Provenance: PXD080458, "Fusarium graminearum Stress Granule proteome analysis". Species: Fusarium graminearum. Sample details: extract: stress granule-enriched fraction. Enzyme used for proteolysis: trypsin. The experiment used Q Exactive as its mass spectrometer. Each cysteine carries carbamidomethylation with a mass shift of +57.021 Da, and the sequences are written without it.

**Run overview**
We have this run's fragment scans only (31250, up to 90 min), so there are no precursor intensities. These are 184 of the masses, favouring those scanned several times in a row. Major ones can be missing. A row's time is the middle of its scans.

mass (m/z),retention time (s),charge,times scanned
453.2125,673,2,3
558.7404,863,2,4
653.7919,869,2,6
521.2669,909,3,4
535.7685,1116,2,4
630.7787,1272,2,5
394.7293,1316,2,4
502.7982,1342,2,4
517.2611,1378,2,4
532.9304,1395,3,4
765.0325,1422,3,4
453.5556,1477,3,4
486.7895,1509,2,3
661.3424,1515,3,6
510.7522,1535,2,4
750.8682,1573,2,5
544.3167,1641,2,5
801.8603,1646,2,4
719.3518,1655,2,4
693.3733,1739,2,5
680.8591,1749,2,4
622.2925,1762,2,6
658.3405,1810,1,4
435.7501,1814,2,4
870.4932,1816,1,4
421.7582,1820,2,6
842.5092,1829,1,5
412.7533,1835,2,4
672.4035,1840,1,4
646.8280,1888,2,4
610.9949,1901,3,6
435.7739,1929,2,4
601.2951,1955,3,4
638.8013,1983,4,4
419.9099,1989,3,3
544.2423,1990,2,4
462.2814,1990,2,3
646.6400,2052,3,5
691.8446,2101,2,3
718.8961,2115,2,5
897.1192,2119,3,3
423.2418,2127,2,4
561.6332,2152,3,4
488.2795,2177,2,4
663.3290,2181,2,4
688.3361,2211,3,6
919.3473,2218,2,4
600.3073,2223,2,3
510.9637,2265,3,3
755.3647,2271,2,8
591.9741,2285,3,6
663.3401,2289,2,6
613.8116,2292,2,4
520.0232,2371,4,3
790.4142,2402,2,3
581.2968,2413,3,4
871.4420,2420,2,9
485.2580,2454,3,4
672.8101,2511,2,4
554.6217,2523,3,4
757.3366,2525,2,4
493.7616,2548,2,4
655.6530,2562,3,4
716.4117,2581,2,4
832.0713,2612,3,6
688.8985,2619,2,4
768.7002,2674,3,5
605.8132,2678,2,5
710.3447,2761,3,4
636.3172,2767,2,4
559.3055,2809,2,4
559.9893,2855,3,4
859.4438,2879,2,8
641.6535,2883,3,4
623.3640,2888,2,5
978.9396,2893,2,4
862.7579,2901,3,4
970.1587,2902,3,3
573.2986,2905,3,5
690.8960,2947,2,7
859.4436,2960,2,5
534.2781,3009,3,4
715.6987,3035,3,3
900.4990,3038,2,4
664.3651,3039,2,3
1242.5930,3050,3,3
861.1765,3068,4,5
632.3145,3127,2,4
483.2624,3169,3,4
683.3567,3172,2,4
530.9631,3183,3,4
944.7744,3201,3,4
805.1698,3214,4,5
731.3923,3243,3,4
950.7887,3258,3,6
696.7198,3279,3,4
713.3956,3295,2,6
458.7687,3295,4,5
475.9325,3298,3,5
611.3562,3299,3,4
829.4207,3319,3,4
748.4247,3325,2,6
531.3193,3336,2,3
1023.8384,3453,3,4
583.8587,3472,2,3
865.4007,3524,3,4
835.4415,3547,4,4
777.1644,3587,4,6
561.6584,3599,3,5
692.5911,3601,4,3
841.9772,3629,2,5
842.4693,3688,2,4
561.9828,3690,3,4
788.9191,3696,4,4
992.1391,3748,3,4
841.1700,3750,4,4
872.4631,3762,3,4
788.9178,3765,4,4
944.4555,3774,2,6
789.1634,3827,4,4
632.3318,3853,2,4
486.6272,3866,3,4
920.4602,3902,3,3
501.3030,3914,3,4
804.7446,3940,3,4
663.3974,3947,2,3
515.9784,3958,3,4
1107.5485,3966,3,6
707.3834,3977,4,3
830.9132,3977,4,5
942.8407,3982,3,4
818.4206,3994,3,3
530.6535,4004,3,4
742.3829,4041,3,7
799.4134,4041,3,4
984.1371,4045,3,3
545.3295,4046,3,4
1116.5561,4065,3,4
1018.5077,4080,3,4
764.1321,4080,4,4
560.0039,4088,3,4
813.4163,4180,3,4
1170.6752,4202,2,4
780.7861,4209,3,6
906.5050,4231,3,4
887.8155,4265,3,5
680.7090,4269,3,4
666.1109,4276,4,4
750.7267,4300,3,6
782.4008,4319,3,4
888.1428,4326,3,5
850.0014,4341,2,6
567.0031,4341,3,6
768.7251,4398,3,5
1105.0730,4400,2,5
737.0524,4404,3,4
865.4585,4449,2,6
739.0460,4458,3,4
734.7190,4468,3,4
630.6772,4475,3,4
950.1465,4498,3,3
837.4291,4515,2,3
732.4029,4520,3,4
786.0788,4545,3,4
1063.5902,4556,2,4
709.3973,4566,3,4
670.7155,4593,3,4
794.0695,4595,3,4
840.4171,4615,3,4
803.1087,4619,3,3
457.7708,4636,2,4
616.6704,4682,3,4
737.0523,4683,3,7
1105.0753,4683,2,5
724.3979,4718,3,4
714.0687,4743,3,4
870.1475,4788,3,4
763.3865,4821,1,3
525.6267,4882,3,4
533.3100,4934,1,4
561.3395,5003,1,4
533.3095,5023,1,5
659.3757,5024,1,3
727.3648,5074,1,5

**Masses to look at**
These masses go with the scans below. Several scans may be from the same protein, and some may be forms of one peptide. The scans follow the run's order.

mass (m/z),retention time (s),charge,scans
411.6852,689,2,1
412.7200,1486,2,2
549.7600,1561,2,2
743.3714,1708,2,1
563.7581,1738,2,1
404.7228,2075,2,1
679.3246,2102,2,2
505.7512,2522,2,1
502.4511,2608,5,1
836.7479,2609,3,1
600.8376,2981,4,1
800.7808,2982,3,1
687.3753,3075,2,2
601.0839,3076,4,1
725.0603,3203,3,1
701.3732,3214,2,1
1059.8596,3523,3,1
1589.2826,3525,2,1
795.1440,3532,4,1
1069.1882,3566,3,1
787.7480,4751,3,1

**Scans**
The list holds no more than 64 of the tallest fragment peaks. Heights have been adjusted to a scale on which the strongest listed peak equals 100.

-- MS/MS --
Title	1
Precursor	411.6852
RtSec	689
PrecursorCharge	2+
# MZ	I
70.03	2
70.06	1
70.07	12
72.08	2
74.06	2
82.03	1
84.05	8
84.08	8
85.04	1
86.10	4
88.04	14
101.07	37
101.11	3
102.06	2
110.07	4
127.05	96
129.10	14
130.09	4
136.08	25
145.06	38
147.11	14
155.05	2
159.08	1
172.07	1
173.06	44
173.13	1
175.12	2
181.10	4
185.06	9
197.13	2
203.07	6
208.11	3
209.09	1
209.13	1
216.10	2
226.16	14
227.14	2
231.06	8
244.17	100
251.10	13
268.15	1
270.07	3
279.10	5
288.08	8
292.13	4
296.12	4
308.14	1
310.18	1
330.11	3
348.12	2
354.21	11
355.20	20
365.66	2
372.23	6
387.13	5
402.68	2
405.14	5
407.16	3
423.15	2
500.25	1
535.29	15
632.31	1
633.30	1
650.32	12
Best match: GDDYQPK (almost certain)
Peak labels:
- imm(P), 70.07
- imm(Q-NH3), 84.05
- imm(K-NH3), 84.08
- imm(D), 88.04
- imm(Q), 101.07
- imm(K), 101.11
- y1-H2O, 129.10
- y1-NH3, 130.09
- imm(Y), 136.08
- a2, 145.06
- y1, 147.11
- b2-H2O, 155.05
- b2, 173.06
- int. DD-CO, 203.07
- y2-H2O, 226.16
- y2-NH3, 227.14
- int. DD, 231.06
- y2, 244.17
- int. DY-CO, 251.10
- y4²⁺, 268.15
- b3-H2O, 270.07
- int. DY, 279.10
- b3, 288.08
- int. YQ, 292.13
- y3-H2O, 354.21
- y3-NH3, 355.20
- y3, 372.23
- precursor-H2O²⁺, 402.68
- int. DYQ, 407.16
- y4, 535.29
- y5-H2O, 632.31
- y5-NH3, 633.30
- y5, 650.32

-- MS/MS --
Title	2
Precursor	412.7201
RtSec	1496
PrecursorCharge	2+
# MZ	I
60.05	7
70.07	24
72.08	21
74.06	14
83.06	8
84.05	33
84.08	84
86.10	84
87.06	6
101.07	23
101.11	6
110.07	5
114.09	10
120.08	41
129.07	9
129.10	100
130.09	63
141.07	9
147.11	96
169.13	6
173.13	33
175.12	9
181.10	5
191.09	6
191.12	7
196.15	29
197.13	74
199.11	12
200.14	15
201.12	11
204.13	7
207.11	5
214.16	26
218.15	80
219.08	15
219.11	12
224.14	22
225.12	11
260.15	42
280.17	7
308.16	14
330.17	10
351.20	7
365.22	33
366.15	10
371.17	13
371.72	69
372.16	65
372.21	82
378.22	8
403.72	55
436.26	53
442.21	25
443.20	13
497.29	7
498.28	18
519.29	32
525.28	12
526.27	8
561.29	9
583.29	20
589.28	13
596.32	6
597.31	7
Best match: QLM(ox)AFAK (almost certain)
Peak labels:
- imm(Q-NH3), 84.05
- imm(K-NH3), 84.08
- imm(L/I), 86.10
- a1, 101.07
- imm(K), 101.11
- imm(F), 120.08
- y1-H2O, 129.10
- y1-NH3, 130.09
- y1, 147.11
- int. M(ox)A-CO, 191.09
- int. AF-CO, 191.12
- y2-H2O, 200.14
- y2-NH3, 201.12
- a2, 214.16
- y2, 218.15
- int. M(ox)A, 219.08
- int. AF, 219.11
- b2-H2O, 224.14
- b2-NH3, 225.12
- y3, 365.22
- int. M(ox)AF, 366.15
- b3-H2O, 371.17
- b3-NH3, 372.16
- precursor-H2O²⁺, 403.72
- y4, 436.26
- b4-H2O, 442.21
- b4-NH3, 443.20
- y5-CH4SO, 519.29
- y5, 583.29
- b5-H2O, 589.28

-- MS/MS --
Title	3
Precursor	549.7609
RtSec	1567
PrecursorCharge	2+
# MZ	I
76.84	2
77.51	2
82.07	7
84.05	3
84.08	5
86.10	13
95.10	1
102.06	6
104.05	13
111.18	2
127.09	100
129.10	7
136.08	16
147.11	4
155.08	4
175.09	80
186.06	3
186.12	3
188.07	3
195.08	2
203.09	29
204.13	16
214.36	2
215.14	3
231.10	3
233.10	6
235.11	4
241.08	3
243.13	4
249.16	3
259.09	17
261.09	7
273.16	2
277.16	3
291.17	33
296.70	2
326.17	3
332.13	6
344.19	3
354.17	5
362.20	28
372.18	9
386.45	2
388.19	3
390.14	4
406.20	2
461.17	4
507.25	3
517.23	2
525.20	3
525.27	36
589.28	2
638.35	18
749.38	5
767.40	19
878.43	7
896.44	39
Best match: AMEEIYASGK (almost certain)
Peak labels:
- imm(E-H2O), 84.05
- imm(K-NH3), 84.08
- imm(L/I), 86.10
- imm(E), 102.06
- imm(M), 104.05
- y1-H2O, 129.10
- imm(Y), 136.08
- y1, 147.11
- a2, 175.09
- y2-H2O, 186.12
- b2, 203.09
- y2, 204.13
- int. EI-CO, 215.14
- int. EE-CO, 231.10
- int. ME-CO, 233.10
- int. YA, 235.11
- int. EE-H2O, 241.08
- int. EI, 243.13
- int. IY-CO, 249.16
- int. EE, 259.09
- int. ME, 261.09
- y3-H2O, 273.16
- int. IY, 277.16
- y3, 291.17
- b3, 332.13
- y4-H2O, 344.19
- int. EEI-H2O, 354.17
- y4, 362.20
- int. EEI, 372.18
- int. EIY-H2O, 388.19
- int. MEE, 390.14
- int. EIY, 406.20
- b4, 461.17
- y5-H2O, 507.25
- y5, 525.27
- y6, 638.35
- y7-H2O, 749.38
- y7, 767.40
- y8-H2O, 878.43
- y8, 896.44

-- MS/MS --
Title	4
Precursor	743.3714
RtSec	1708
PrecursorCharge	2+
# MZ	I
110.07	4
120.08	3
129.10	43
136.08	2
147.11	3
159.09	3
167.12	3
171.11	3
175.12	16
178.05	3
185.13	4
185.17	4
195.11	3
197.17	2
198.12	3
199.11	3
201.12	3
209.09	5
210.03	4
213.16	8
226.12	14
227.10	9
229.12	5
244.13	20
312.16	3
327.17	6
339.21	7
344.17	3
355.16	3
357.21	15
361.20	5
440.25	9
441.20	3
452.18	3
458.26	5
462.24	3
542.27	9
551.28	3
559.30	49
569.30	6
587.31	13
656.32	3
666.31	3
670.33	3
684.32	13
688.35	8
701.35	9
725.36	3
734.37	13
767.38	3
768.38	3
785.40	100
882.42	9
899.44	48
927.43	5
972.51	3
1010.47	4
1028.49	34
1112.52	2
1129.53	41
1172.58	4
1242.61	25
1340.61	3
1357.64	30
Best match: KDLTENPEPTWR (almost certain)
Peak labels:
- imm(W), 159.09
- int. PT-CO, 171.11
- y1, 175.12
- int. PT, 199.11
- int. DL-CO, 201.12
- b2-H2O, 226.12
- b2-NH3, 227.10
- int. DL, 229.12
- b2, 244.13
- b3-H2O, 339.21
- y2-NH3, 344.17
- b3, 357.21
- y2, 361.20
- b4-H2O, 440.25
- b4, 458.26
- y3, 462.24
- y4-NH3, 542.27
- y4, 559.30
- b5-H2O, 569.30
- b5, 587.31
- y5-H2O, 670.33
- b6-NH3, 684.32
- b6, 701.35
- precursor-H2O²⁺, 734.37
- y6-H2O, 767.38
- y6-NH3, 768.38
- y6, 785.40
- y7-NH3, 882.42
- y7, 899.44
- y8-H2O, 1010.47
- y8, 1028.49
- y9, 1129.53
- y10, 1242.61
- y11-NH3, 1340.61
- y11, 1357.64

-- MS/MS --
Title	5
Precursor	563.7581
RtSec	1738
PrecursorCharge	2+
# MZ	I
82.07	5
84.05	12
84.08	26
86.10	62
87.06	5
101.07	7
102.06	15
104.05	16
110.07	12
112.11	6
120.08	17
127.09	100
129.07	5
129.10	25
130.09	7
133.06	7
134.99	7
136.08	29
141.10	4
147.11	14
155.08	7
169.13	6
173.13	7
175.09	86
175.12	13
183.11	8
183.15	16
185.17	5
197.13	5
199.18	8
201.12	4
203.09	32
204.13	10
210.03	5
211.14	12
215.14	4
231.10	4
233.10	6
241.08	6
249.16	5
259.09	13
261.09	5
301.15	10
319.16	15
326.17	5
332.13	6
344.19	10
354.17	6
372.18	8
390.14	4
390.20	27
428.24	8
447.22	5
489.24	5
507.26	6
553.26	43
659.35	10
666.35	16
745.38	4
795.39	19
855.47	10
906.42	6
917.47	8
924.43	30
Compared with scan 3, the neutral mass is about 27.99 Da heavier. The peaks in common include scan 3's b2, b3, y1 and y2. Moved by the same mass: that scan's y3 to 319.16, y4 to 390.20, y5 to 553.26, y6 to 666.35, y7 to 795.39.
Best match: AMEEIYAS(fo)GK (highly likely)
Peak labels:
- imm(E-H2O), 84.05
- imm(K-NH3), 84.08
- imm(L/I), 86.10
- imm(E), 102.06
- imm(M), 104.05
- y1-H2O, 129.10
- y1-NH3, 130.09
- imm(Y), 136.08
- y1, 147.11
- a2, 175.09
- b2, 203.09
- y2, 204.13
- int. EE-CO, 231.10
- int. ME-CO, 233.10
- int. EE-H2O, 241.08
- int. EE, 259.09
- int. ME, 261.09
- y3-H2O, 301.15
- y3, 319.16
- b3, 332.13
- int. EEI-H2O, 354.17
- int. EEI, 372.18
- int. MEE, 390.14
- y4, 390.20
- y5, 553.26
- y6, 666.35
- y7, 795.39
- y8-H2O, 906.42
- y8, 924.43

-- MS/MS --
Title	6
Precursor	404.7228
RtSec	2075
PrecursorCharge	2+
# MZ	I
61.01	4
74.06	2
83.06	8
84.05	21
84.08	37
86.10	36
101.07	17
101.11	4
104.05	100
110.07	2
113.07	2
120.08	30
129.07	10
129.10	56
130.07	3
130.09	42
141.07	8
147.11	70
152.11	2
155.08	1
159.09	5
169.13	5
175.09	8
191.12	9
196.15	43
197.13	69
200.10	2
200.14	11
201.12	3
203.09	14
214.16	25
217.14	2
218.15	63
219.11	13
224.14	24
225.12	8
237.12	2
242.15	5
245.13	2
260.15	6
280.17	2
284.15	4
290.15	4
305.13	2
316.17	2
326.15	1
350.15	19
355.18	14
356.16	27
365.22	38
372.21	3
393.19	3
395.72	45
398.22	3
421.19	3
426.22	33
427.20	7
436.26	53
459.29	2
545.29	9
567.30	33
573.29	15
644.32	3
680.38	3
Relative to scan 2, the neutral mass is about 15.99 Da lighter. Shared peaks include that scan's y1, y2, y3 and y4. Shifted by that mass: scan 2's y5 to 567.30.
Best match: QLMAFAK (almost certain)
Peak labels:
- imm(Q-NH3), 84.05
- imm(K-NH3), 84.08
- imm(L/I), 86.10
- a1, 101.07
- imm(K), 101.11
- imm(M), 104.05
- imm(F), 120.08
- y1-H2O, 129.10
- y1-NH3, 130.09
- y1, 147.11
- int. MA-CO, 175.09
- int. AF-CO, 191.12
- y2-H2O, 200.14
- y2-NH3, 201.12
- int. MA, 203.09
- a2, 214.16
- int. LM-CO, 217.14
- y2, 218.15
- int. AF, 219.11
- b2-H2O, 224.14
- b2-NH3, 225.12
- b2, 242.15
- int. LM, 245.13
- y5²⁺, 284.15
- int. AFA, 290.15
- int. LMA, 316.17
- int. MAF, 350.15
- b3-H2O, 355.18
- b3-NH3, 356.16
- y3, 365.22
- precursor-H2O²⁺, 395.72
- int. MAFA, 421.19
- b4-H2O, 426.22
- b4-NH3, 427.20
- y4, 436.26
- y5, 567.30
- b5-H2O, 573.29
- b6-H2O, 644.32
- y6, 680.38

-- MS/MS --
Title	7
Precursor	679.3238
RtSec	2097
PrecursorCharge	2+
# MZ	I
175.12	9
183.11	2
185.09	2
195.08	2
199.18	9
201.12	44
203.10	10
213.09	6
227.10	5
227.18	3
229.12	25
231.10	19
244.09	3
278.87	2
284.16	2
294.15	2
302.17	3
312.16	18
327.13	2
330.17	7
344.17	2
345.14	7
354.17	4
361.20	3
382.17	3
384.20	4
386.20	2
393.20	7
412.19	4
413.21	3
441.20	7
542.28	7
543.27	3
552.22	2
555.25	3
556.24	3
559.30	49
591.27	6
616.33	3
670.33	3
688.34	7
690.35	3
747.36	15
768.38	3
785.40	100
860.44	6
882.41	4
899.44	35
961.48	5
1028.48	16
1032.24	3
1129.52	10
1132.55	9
Compared with scan 4, this peptide measures about 128.10 Da lighter. The peaks in common include scan 4's y1, y2, y4, y6, y7, y8 and y9. Moved by the same mass: scan 4's b3 to 229.12 (b2 here), b4 to 330.17 (b3 here).
Best match: DLTENPEPTWR (almost certain)
Peak labels:
- y1, 175.12
- a2, 201.12
- int. TE-CO, 203.10
- int. TE-H2O, 213.09
- int. PE, 227.10
- b2, 229.12
- int. TE, 231.10
- int. EN, 244.09
- a3, 302.17
- b3-H2O, 312.16
- int. TEN-H2O, 327.13
- b3, 330.17
- y2-NH3, 344.17
- int. TEN, 345.14
- y2, 361.20
- y6-H2O²⁺, 384.20
- y6²⁺, 393.20
- b4-H2O, 441.20
- y4-NH3, 542.28
- y4, 559.30
- y5-H2O, 670.33
- y5, 688.34
- y6, 785.40
- y7-NH3, 882.41
- y7, 899.44
- y8, 1028.48
- y9, 1129.52
Probably co-isolated: ILGNTLGVGACQR/2 at m/z 679.87, with b2 227.18, y5 591.27, y7 747.36, y8 860.44, y11 1132.55

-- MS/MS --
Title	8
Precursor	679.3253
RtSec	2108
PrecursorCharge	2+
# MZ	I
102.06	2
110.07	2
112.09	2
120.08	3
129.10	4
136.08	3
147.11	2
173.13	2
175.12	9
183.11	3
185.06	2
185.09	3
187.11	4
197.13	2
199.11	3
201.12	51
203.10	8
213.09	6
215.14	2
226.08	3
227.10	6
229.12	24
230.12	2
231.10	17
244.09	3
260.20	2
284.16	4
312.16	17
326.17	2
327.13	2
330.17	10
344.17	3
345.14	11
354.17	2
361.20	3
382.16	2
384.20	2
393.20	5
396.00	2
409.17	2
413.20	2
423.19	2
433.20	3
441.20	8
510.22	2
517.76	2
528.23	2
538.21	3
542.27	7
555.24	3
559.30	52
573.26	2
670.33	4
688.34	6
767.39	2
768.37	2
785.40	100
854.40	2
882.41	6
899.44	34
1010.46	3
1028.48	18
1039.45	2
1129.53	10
The same precursor as scan 7 and at about the same time. Shared peaks include scan 7's y2, y4, y5, y6, y6²⁺, y7, y8 and y9.
Best match: DLTENPEPTWR (almost certain)
Peak labels:
- imm(E), 102.06
- imm(R-NH3), 112.09
- y1, 175.12
- int. LT-H2O, 197.13
- int. PT, 199.11
- a2, 201.12
- int. TE-CO, 203.10
- int. TE-H2O, 213.09
- int. LT, 215.14
- int. EN-H2O, 226.08
- int. PE, 227.10
- b2, 229.12
- int. TE, 231.10
- int. EN, 244.09
- b3-H2O, 312.16
- int. TEN-H2O, 327.13
- b3, 330.17
- y2-NH3, 344.17
- int. TEN, 345.14
- y2, 361.20
- y6-H2O²⁺, 384.20
- y6²⁺, 393.20
- b4-H2O, 441.20
- y4-NH3, 542.27
- b5-H2O, 555.24
- y4, 559.30
- b5, 573.26
- y5, 688.34
- y6-H2O, 767.39
- y6-NH3, 768.37
- y6, 785.40
- y7-NH3, 882.41
- y7, 899.44
- y8, 1028.48
- y9, 1129.53

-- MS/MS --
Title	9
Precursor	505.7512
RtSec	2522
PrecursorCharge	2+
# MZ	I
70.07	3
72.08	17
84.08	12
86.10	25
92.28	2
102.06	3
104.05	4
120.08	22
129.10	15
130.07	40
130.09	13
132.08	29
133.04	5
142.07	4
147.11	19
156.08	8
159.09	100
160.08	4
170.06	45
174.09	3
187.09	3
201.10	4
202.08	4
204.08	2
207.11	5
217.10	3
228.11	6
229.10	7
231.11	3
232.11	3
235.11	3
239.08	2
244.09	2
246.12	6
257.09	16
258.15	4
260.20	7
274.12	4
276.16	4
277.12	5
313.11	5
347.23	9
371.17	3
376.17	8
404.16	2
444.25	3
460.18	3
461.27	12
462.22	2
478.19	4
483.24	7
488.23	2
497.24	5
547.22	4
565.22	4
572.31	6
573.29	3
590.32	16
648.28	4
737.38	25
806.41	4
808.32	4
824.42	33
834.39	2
Best match: WSFENSLK (almost certain)
Peak labels:
- imm(K-NH3), 84.08
- imm(L/I), 86.10
- imm(E), 102.06
- imm(F), 120.08
- y1-H2O, 129.10
- y1-NH3, 130.09
- y1, 147.11
- imm(W), 159.09
- int. NS, 202.08
- int. SF-CO, 207.11
- int. SF-H2O, 217.10
- int. SF, 235.11
- int. EN, 244.09
- a2, 246.12
- y2, 260.20
- b2, 274.12
- int. FE, 277.12
- y3, 347.23
- y4-NH3, 444.25
- y4, 461.27
- int. SFEN, 478.19
- precursor-NH3²⁺, 497.24
- y5-H2O, 572.31
- y5-NH3, 573.29
- y5, 590.32
- y6, 737.38
- y7-H2O, 806.41
- y7, 824.42

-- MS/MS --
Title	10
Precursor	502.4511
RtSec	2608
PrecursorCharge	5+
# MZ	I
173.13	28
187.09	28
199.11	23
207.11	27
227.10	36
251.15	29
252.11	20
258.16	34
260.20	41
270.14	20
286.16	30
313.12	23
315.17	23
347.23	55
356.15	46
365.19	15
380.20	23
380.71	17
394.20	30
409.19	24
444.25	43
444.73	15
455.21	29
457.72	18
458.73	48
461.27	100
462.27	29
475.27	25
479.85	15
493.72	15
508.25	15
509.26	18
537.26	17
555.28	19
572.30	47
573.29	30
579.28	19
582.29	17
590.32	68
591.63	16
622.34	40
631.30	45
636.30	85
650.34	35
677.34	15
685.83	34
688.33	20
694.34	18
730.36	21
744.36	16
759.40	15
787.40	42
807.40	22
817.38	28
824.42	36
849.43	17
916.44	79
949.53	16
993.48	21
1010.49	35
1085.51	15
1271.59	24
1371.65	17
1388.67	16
Relative to scan 9, this peptide measures about 1497.73 Da heavier. Shared peaks include that scan's y2, y3, y4, y5 and y7.
Best match: VWNHLHEPEEVKWSFENSLK (almost certain)
Peak labels:
- int. EP-CO, 199.11
- int. EP, 227.10
- int. HL, 251.15
- int. NH, 252.11
- a2, 258.16
- y2, 260.20
- b2, 286.16
- int. NSL, 315.17
- y3, 347.23
- int. EPE, 356.15
- int. NHL, 365.19
- y9³⁺, 380.20
- b6²⁺, 394.20
- y4-NH3, 444.25
- int. PEEV, 455.21
- b7²⁺, 458.73
- y4, 461.27
- a4, 509.26
- b4, 537.26
- y5-H2O, 572.30
- y5-NH3, 573.29
- y5, 590.32
- b10²⁺, 636.30
- b5, 650.34
- b11²⁺, 685.83
- b6, 787.40
- y7-NH3, 807.40
- y7, 824.42
- b7, 916.44
- y8-NH3, 993.48
- y8, 1010.49
- b10, 1271.59

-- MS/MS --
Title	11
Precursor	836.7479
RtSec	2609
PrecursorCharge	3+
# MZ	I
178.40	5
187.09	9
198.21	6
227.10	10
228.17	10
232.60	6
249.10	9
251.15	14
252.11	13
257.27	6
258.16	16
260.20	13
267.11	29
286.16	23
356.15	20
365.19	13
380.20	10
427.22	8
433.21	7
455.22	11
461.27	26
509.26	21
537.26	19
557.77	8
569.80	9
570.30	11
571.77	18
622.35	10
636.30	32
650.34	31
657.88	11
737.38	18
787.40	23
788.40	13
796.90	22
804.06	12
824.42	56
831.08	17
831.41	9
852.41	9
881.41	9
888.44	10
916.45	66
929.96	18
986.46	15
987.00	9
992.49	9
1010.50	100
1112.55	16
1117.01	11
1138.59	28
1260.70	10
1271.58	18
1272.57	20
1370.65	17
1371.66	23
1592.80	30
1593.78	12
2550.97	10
Same neutral mass as scan 10, in a different charge state and at about the same time. Shared peaks include that scan's b6, b7, b10, b10²⁺, y2, y4, y7 and y8.
Best match: VWNHLHEPEEVKWSFENSLK (almost certain)
Peak labels:
- int. EP, 227.10
- int. VK, 228.17
- int. HE-H2O, 249.10
- int. HL, 251.15
- int. NH, 252.11
- a2, 258.16
- y2, 260.20
- int. HE, 267.11
- b2, 286.16
- int. EPE, 356.15
- int. NHL, 365.19
- int. LHE, 380.20
- int. PEEV, 455.22
- y4, 461.27
- a4, 509.26
- b4, 537.26
- y9²⁺, 569.80
- b9²⁺, 571.77
- a5, 622.35
- b10²⁺, 636.30
- b5, 650.34
- y6, 737.38
- b6, 787.40
- y13-NH3²⁺, 788.40
- y13²⁺, 796.90
- y7, 824.42
- precursor-NH3³⁺, 831.08
- y14-H2O²⁺, 852.41
- a7, 888.44
- b7, 916.45
- y15²⁺, 929.96
- y8-H2O, 992.49
- y8, 1010.50
- y9, 1138.59
- b10, 1271.58
- b10 M+1, 1272.57
- b11, 1370.65
- b11 M+1, 1371.66
- y13, 1592.80

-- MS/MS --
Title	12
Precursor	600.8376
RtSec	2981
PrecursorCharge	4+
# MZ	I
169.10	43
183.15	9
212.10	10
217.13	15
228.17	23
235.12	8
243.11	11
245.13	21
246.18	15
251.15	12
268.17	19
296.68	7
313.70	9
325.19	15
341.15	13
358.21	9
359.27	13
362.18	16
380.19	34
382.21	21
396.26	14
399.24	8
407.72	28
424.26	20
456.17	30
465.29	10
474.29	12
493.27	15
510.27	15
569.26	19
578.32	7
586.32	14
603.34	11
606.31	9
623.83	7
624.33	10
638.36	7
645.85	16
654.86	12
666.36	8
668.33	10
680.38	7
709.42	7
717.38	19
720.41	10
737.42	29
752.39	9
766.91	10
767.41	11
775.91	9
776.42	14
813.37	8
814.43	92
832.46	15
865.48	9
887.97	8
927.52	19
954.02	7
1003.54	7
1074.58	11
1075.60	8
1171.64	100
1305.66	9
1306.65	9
Best match: VKPAVNQIEIHPFLPNEDLVK (almost certain)
Peak labels:
- int. PA, 169.10
- int. PN, 212.10
- int. PF-CO, 217.13
- b2, 228.17
- int. HP, 235.12
- int. NQ, 243.11
- int. PF, 245.13
- y2, 246.18
- int. IH, 251.15
- int. PAV, 268.17
- b6-NH3²⁺, 296.68
- int. LPN, 325.19
- int. PNE, 341.15
- int. PFL, 358.21
- y3, 359.27
- int. EIH-H2O, 362.18
- int. EIH, 380.19
- int. PAVN, 382.21
- b4, 396.26
- y7²⁺, 407.72
- int. PNED, 456.17
- y4, 474.29
- int. PAVNQ, 510.27
- int. PNEDL, 569.26
- y10²⁺, 586.32
- y5, 603.34
- y11-H2O²⁺, 645.85
- y11²⁺, 654.86
- int. PNEDLV, 668.33
- y6, 717.38
- b7-NH3, 720.41
- y13-H2O²⁺, 766.91
- y13-NH3²⁺, 767.41
- y13²⁺, 775.91
- y13²⁺ M+1, 776.42
- y7, 814.43
- y14²⁺, 832.46
- y15-NH3²⁺, 887.97
- y8, 927.52
- y9, 1074.58
- y10, 1171.64

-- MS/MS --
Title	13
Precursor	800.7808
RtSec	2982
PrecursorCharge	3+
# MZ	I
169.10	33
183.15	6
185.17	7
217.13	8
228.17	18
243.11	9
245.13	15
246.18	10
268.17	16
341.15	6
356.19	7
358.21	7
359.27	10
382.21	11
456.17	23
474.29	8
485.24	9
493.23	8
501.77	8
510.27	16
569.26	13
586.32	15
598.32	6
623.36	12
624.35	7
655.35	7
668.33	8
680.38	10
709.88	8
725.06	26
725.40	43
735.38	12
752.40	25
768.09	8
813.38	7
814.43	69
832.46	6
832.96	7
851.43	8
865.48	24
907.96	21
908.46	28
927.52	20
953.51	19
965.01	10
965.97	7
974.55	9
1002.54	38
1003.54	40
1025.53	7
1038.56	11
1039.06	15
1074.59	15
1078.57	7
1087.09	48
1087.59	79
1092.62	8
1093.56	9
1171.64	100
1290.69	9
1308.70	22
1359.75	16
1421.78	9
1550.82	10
Same neutral mass as scan 12, at another charge and at about the same time. Recurring here: scan 12's y3, y4, y7, y8, y9, y10, y10²⁺ and y14²⁺.
Best match: VKPAVNQIEIHPFLPNEDLVK (almost certain)
Peak labels:
- b2, 228.17
- y2, 246.18
- int. PAV, 268.17
- int. PNE, 341.15
- int. NQI, 356.19
- int. PFL, 358.21
- y3, 359.27
- int. PAVN, 382.21
- int. PNED, 456.17
- y4, 474.29
- int. NQIE, 485.24
- int. PAVNQ, 510.27
- int. PNEDL, 569.26
- y10²⁺, 586.32
- int. PAVNQI, 623.36
- int. PNEDLV, 668.33
- y19³⁺, 725.06
- y19³⁺ M+1, 725.40
- y7, 814.43
- y14²⁺, 832.46
- y14²⁺ M+1, 832.96
- y8, 927.52
- y16²⁺, 953.51
- y18²⁺, 1038.56
- y18²⁺ M+1, 1039.06
- y9, 1074.59
- y19-NH3²⁺, 1078.57
- y19²⁺, 1087.09
- y19²⁺ M+1, 1087.59
- y10, 1171.64
- y11-H2O, 1290.69
- y11, 1308.70
- y12, 1421.78
- y13, 1550.82

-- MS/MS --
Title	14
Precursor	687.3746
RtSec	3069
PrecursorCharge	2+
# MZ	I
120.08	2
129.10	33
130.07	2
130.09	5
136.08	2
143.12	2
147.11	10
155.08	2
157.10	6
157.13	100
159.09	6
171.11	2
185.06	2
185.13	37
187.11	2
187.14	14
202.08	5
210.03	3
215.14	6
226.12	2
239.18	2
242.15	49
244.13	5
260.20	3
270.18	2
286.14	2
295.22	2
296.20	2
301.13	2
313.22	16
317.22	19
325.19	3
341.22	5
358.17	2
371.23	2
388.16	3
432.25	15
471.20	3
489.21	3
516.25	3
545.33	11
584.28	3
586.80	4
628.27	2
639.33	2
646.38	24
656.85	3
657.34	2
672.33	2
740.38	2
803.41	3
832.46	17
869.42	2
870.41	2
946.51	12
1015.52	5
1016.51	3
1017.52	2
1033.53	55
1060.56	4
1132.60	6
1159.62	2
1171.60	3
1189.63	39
Best match: AIGVSNWTIDGLK (almost certain)
Peak labels:
- y1-H2O, 129.10
- y1-NH3, 130.09
- int. IG-CO, 143.12
- y1, 147.11
- int. GV, 157.10
- a2, 157.13
- imm(W), 159.09
- int. IG, 171.11
- b2, 185.13
- int. VS, 187.11
- int. TI-CO, 187.14
- int. SN, 202.08
- int. TI, 215.14
- int. GVS-H2O, 226.12
- b3, 242.15
- int. GVS, 244.13
- y2, 260.20
- int. IGV, 270.18
- int. IDG, 286.14
- int. NW, 301.13
- a4, 313.22
- y3, 317.22
- b4, 341.22
- int. GVSN, 358.17
- int. SNW, 388.16
- y4, 432.25
- int. SNWT, 489.21
- y5, 545.33
- y11-NH3²⁺, 586.80
- y6, 646.38
- y7, 832.46
- y8, 946.51
- y9-H2O, 1015.52
- y9-NH3, 1016.51
- y9, 1033.53
- y10, 1132.60
- y11, 1189.63

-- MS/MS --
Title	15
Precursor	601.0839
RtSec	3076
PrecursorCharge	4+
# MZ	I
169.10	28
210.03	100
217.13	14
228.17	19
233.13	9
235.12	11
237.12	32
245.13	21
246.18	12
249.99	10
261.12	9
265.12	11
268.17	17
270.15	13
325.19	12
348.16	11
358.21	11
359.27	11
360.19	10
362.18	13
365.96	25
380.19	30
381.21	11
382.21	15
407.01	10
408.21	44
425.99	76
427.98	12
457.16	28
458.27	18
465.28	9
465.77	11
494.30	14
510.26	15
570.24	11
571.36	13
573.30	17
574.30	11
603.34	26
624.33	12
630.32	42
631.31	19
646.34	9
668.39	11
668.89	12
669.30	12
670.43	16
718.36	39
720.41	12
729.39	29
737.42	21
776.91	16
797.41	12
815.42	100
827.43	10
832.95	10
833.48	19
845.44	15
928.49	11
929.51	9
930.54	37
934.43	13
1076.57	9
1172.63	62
Against scan 12, the neutral mass is about 0.99 Da heavier. The peaks in common include that scan's b2, y2, y3 and y5. Shifted by that mass, divided by the ion's charge: scan 12's y6 to 718.36, y7 to 815.42, y7²⁺ to 408.21, y8 to 928.49, y10 to 1172.63.
Best match: VKPAVNQIEIHPFLPN(deam)EDLVK (highly likely)
Peak labels:
- b2, 228.17
- y2, 246.18
- int. PAV, 268.17
- int. PFL, 358.21
- y3, 359.27
- int. EIH-H2O, 362.18
- int. EIH, 380.19
- y7²⁺, 408.21
- int. PN(deam)ED, 457.16
- y5, 603.34
- y11-H2O²⁺, 646.34
- y6, 718.36
- b7-NH3, 720.41
- b7, 737.42
- y7-H2O, 797.41
- y7, 815.42
- y14²⁺, 832.95
- b8-NH3, 833.48
- y8, 928.49
- y10, 1172.63

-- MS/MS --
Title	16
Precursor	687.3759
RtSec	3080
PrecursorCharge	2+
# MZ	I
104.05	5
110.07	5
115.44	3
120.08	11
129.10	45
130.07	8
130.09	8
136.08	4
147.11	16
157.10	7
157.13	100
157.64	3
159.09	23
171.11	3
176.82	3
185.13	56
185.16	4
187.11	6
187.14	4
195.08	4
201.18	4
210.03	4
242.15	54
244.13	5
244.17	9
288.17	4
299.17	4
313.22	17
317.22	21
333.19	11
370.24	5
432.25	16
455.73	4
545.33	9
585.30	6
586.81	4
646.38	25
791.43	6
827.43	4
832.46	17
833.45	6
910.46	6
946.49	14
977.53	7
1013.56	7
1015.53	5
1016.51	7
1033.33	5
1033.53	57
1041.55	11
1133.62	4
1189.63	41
Same precursor as scan 14 and at about the same time. Recurring here: scan 14's y3, y4, y5, y6, y7, y8, y9 and y11.
Best match: AIGVSNWTIDGLK (almost certain)
Peak labels:
- y1-H2O, 129.10
- y1-NH3, 130.09
- y1, 147.11
- int. GV, 157.10
- a2, 157.13
- imm(W), 159.09
- int. IG, 171.11
- b2, 185.13
- int. VS, 187.11
- b3, 242.15
- int. GVS, 244.13
- y3, 317.22
- y4, 432.25
- y5, 545.33
- y11-NH3²⁺, 586.81
- y6, 646.38
- y7, 832.46
- y8, 946.49
- y9-H2O, 1015.53
- y9-NH3, 1016.51
- y9, 1033.53
- y11, 1189.63

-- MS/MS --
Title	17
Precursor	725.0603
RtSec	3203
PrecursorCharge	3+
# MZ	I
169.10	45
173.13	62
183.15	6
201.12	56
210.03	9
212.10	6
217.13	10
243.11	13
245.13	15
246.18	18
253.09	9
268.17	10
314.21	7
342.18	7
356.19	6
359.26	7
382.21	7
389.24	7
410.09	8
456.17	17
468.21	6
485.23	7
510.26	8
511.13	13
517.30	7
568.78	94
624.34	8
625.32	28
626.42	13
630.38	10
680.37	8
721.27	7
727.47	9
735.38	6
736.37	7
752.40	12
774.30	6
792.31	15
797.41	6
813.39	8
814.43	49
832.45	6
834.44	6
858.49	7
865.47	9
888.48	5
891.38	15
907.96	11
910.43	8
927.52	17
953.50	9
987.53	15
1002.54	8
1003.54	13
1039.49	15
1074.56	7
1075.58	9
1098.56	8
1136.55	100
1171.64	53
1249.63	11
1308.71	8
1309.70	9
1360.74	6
Against scan 13, the neutral mass is about 227.16 Da lighter. The peaks in common include that scan's y2, y3, y7, y8, y10, y11, y14²⁺ and y16²⁺.
Best match: PAVNQIEIHPFLPNEDLVK (almost certain)
Peak labels:
- b2, 169.10
- y2, 246.18
- b3, 268.17
- int. VNQ, 342.18
- int. NQI, 356.19
- y3, 359.26
- b4, 382.21
- int. PNED, 456.17
- int. NQIE, 485.23
- b5, 510.26
- b12²⁺, 680.37
- b7, 752.40
- y7-NH3, 797.41
- y7, 814.43
- y14²⁺, 832.45
- b8, 865.47
- b16²⁺, 907.96
- y8, 927.52
- y16²⁺, 953.50
- b9, 1002.54
- y10, 1171.64
- y11, 1308.71

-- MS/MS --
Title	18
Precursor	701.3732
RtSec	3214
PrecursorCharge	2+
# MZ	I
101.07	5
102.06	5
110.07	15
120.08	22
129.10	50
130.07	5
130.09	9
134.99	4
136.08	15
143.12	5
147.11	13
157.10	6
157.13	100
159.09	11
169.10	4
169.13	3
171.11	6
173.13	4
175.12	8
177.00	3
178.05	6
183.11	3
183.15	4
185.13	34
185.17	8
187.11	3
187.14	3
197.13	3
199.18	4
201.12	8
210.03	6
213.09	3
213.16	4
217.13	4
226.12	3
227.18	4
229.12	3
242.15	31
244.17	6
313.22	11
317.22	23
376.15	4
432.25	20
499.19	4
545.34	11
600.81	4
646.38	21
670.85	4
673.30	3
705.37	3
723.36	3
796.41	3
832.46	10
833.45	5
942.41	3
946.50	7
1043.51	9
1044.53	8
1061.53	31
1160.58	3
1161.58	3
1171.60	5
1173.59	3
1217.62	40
Compared with scan 16, this peptide measures about 27.99 Da heavier. Shared peaks include scan 16's b2, b3, y1, y3, y4, y6, y7 and y8. Moved by the same mass: scan 16's y9 to 1061.53, y11 to 1217.62.
Best match: AIGVS(fo)NWTIDGLK (highly likely)
Peak labels:
- y1-H2O, 129.10
- y1-NH3, 130.09
- int. IG-CO, 143.12
- y1, 147.11
- int. GV, 157.10
- a2, 157.13
- imm(W), 159.09
- int. IG, 171.11
- b2, 185.13
- int. ID-CO, 201.12
- int. ID, 229.12
- b3, 242.15
- y3, 317.22
- y4, 432.25
- y6, 646.38
- y7, 832.46
- y8, 946.50
- y9, 1061.53
- y11, 1217.62

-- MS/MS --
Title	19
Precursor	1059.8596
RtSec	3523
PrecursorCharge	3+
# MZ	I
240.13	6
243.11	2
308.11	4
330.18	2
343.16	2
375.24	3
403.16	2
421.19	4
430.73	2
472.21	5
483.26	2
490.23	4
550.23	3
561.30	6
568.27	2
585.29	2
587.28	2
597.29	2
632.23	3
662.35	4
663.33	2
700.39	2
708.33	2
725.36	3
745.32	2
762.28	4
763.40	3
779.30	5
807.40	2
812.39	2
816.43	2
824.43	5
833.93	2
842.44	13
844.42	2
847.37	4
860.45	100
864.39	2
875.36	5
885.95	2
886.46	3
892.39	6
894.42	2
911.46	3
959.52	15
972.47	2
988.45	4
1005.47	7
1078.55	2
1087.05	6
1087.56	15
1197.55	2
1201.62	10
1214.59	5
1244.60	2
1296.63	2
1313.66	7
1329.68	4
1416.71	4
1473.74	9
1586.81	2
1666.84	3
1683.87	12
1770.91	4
Best match: FCLENDILPAAYSPLGSQNQVPTTGETVR (almost certain)
Peak labels:
- int. PAA, 240.13
- int. QN, 243.11
- b2, 308.11
- int. NDI, 343.16
- int. CLE, 403.16
- b3, 421.19
- y8²⁺, 430.73
- int. PLGSQ, 483.26
- int. PAAYS, 490.23
- b4, 550.23
- y5, 561.30
- int. PAAYSP, 587.28
- y6, 662.35
- b6-NH3, 762.28
- y7, 763.40
- b6, 779.30
- y16-NH3²⁺, 833.93
- y16²⁺, 842.44
- y8, 860.45
- a7, 864.39
- b7-NH3, 875.36
- y17²⁺, 885.95
- y17²⁺ M+1, 886.46
- b7, 892.39
- y9, 959.52
- b8-NH3, 988.45
- b8, 1005.47
- y21-NH3²⁺, 1078.55
- y21²⁺, 1087.05
- y21²⁺ M+1, 1087.56
- y11, 1201.62
- b11, 1244.60
- y12, 1329.68
- y13, 1416.71
- y14, 1473.74
- y15, 1586.81
- y16-NH3, 1666.84
- y16, 1683.87
- y17, 1770.91

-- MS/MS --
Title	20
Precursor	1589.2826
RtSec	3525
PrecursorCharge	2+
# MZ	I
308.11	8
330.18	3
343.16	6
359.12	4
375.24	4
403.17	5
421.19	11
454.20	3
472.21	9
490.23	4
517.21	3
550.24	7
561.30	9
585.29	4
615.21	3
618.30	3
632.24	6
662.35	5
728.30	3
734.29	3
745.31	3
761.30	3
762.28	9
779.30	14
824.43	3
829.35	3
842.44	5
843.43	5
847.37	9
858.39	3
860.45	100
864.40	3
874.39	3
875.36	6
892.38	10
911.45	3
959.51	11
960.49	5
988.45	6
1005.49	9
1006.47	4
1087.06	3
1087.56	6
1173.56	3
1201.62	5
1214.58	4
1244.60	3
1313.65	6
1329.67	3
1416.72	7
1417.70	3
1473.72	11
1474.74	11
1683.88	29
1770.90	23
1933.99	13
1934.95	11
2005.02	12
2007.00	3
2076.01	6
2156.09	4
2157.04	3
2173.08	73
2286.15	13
The same neutral mass as scan 19, in a different charge state and at about the same time. Recurring here: scan 19's y11, y12, y13, y14, y16, y16²⁺, y17 and y21²⁺.
Best match: FCLENDILPAAYSPLGSQNQVPTTGETVR (almost certain)
Peak labels:
- b2, 308.11
- int. NDI, 343.16
- int. END, 359.12
- y3, 375.24
- int. CLE, 403.17
- b3, 421.19
- int. LEND, 472.21
- int. PAAYS, 490.23
- int. CLEN, 517.21
- b4, 550.24
- y5, 561.30
- y6, 662.35
- b6-H2O, 761.30
- b6-NH3, 762.28
- b6, 779.30
- y16²⁺, 842.44
- y8-NH3, 843.43
- y8, 860.45
- b7-H2O, 874.39
- b7-NH3, 875.36
- b7, 892.38
- y9, 959.51
- b8-NH3, 988.45
- b8, 1005.49
- y21²⁺, 1087.06
- y10, 1087.56
- b10, 1173.56
- y11, 1201.62
- b11, 1244.60
- y12, 1329.67
- y13, 1416.72
- y14, 1473.72
- y14 M+1, 1474.74
- y16, 1683.88
- y17, 1770.90
- y18, 1933.99
- y19, 2005.02
- y20, 2076.01
- y21-NH3, 2156.09
- y21, 2173.08
- y22, 2286.15

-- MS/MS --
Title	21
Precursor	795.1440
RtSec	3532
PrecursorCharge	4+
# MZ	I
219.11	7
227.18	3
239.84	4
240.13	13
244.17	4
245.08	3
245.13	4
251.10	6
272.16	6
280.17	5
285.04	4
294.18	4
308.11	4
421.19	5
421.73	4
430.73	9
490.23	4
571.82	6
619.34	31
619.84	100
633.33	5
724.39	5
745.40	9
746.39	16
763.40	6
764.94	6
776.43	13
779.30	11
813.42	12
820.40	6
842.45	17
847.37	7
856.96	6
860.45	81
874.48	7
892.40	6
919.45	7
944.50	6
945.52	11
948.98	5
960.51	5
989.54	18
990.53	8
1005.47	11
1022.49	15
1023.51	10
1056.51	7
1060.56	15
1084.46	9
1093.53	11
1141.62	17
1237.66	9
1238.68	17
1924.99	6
Same neutral mass as scan 20, at another charge and at about the same time. Shared peaks include that scan's b2, b3, b6, b7, b8, y8 and y16²⁺.
Best match: FCLENDILPAAYSPLGSQNQVPTTGETVR (highly likely)
Peak labels:
- int. PAA, 240.13
- b2, 308.11
- b3, 421.19
- y8²⁺, 430.73
- int. PAAYS, 490.23
- y7, 763.40
- b6, 779.30
- y16²⁺, 842.45
- y8, 860.45
- b7, 892.40
- b8, 1005.47
Probably co-isolated: SLAPGPDGEGPIVVADMSSNILSR/3 at m/z 794.74, with b3 272.16, y7 776.43, y9 1022.49, y10 1093.53

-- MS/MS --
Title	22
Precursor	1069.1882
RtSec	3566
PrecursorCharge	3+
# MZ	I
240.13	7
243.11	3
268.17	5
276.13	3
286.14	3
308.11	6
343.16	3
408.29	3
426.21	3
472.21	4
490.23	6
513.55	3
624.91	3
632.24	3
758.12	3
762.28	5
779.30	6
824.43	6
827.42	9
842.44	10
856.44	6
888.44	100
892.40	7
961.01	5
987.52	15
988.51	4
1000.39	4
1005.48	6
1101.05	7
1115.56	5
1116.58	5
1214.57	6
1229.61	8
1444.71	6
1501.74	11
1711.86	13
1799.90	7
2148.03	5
Best match: FCLENDILPAAYSPLGSQNQVPT(fo)TGETVR (less likely); FCLENDILPAAYSPLGSQNQVPTT(fo)GETVR (less likely); FCLENDILPAAYSPLGSQNQVPTTGET(fo)VR (less likely)
These differ only in where the modification sits.
Peak labels for the leading candidate:
- int. PAA, 240.13
- int. QN, 243.11
- int. PLG, 268.17
- b2, 308.11
- int. NDI, 343.16
- int. PAAYS, 490.23
- b6-NH3, 762.28
- b6, 779.30
- y16²⁺, 856.44
- y8, 888.44
- y9, 987.52
- b8, 1005.48
- y21²⁺, 1101.05
- y10, 1115.56
- y11, 1229.61
- y13, 1444.71
- y14, 1501.74
- y16, 1711.86

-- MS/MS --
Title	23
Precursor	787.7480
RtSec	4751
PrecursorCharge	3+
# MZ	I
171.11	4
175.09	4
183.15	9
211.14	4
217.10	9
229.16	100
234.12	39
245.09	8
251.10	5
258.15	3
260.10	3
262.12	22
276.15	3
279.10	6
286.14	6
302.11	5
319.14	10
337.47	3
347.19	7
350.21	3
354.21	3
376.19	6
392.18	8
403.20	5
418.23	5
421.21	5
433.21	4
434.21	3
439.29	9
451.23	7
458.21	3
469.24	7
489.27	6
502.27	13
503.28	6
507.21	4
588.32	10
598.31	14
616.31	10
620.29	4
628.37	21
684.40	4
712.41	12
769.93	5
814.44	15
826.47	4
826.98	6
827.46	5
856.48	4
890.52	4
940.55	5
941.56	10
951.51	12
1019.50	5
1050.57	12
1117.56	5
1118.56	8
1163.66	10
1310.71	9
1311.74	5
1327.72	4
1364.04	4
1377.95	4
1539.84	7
Best match: NFGLDYIDLFLVHWPIAAEK (almost certain)
Peak labels:
- a2, 234.12
- b2-NH3, 245.09
- y2-H2O, 258.15
- b2, 262.12
- y2, 276.15
- int. GLD, 286.14
- b3-NH3, 302.11
- b3, 319.14
- y3, 347.19
- int. DLF, 376.19
- int. LDY, 392.18
- y4, 418.23
- int. FGLD, 433.21
- int. IDLF, 489.27
- int. DYID, 507.21
- y6, 628.37
- y12²⁺, 712.41
- y13²⁺, 769.93
- y7, 814.44
- y14²⁺, 826.47
- y8, 951.51
- y9, 1050.57
- y10, 1163.66
- y11, 1310.71

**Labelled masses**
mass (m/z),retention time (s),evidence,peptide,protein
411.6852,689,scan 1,GDDYQPK,NADP-dependent oxidoreductase domain-containing protein (A0A2H3GPW0)
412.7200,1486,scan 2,QLM(ox)AFAK,NADP-dependent oxidoreductase domain-containing protein (A0A2H3GPW0)
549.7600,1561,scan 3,AMEEIYASGK,NADP-dependent oxidoreductase domain-containing protein (A0A2H3GPW0)
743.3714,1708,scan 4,KDLTENPEPTWR,NADP-dependent oxidoreductase domain-containing protein (A0A2H3GPW0)
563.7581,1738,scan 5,AMEEIYAS(fo)GK,NADP-dependent oxidoreductase domain-containing protein (A0A2H3GPW0)
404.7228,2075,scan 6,QLMAFAK,NADP-dependent oxidoreductase domain-containing protein (A0A2H3GPW0)
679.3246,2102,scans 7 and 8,DLTENPEPTWR,NADP-dependent oxidoreductase domain-containing protein (A0A2H3GPW0)
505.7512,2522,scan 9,WSFENSLK,NADP-dependent oxidoreductase domain-containing protein (A0A2H3GPW0)
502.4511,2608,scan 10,VWNHLHEPEEVKWSFENSLK,NADP-dependent oxidoreductase domain-containing protein (A0A2H3GPW0)
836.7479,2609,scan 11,VWNHLHEPEEVKWSFENSLK,NADP-dependent oxidoreductase domain-containing protein (A0A2H3GPW0)
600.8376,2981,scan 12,VKPAVNQIEIHPFLPNEDLVK,NADP-dependent oxidoreductase domain-containing protein (A0A2H3GPW0)
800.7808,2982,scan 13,VKPAVNQIEIHPFLPNEDLVK,NADP-dependent oxidoreductase domain-containing protein (A0A2H3GPW0)
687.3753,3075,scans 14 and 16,AIGVSNWTIDGLK,NADP-dependent oxidoreductase domain-containing protein (A0A2H3GPW0)
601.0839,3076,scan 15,VKPAVNQIEIHPFLPN(deam)EDLVK,NADP-dependent oxidoreductase domain-containing protein (A0A2H3GPW0)
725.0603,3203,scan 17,PAVNQIEIHPFLPNEDLVK,NADP-dependent oxidoreductase domain-containing protein (A0A2H3GPW0)
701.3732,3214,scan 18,AIGVS(fo)NWTIDGLK,NADP-dependent oxidoreductase domain-containing protein (A0A2H3GPW0)
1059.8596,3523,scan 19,FCLENDILPAAYSPLGSQNQVPTTGETVR,NADP-dependent oxidoreductase domain-containing protein (A0A2H3GPW0)
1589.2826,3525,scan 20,FCLENDILPAAYSPLGSQNQVPTTGETVR,NADP-dependent oxidoreductase domain-containing protein (A0A2H3GPW0)
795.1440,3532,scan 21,FCLENDILPAAYSPLGSQNQVPTTGETVR,NADP-dependent oxidoreductase domain-containing protein (A0A2H3GPW0)
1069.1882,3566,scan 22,FCLENDILPAAYSPLGSQNQVPT(fo)TGETVR (only a guess),"NADP-dependent oxidoreductase domain-containing protein (A0A2H3GPW0), if the peptide is right"
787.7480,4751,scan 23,NFGLDYIDLFLVHWPIAAEK,NADP-dependent oxidoreductase domain-containing protein (A0A2H3GPW0)

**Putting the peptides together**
- Scans 1, 2, 3, 4, 5, 6, 7, 8, 9, 10, 11, 12, 13, 14, 15, 16, 17, 18, 19, 20, 21 and 23: 12 peptides of NADP-dependent oxidoreductase domain-containing protein (FUG_LOCUS562588, A0A2H3GPW0, Gibberella zeae). These scans cover residues 86-132, 143-164 and 167-236 of its 329 residues. Scan 22 may belong here too.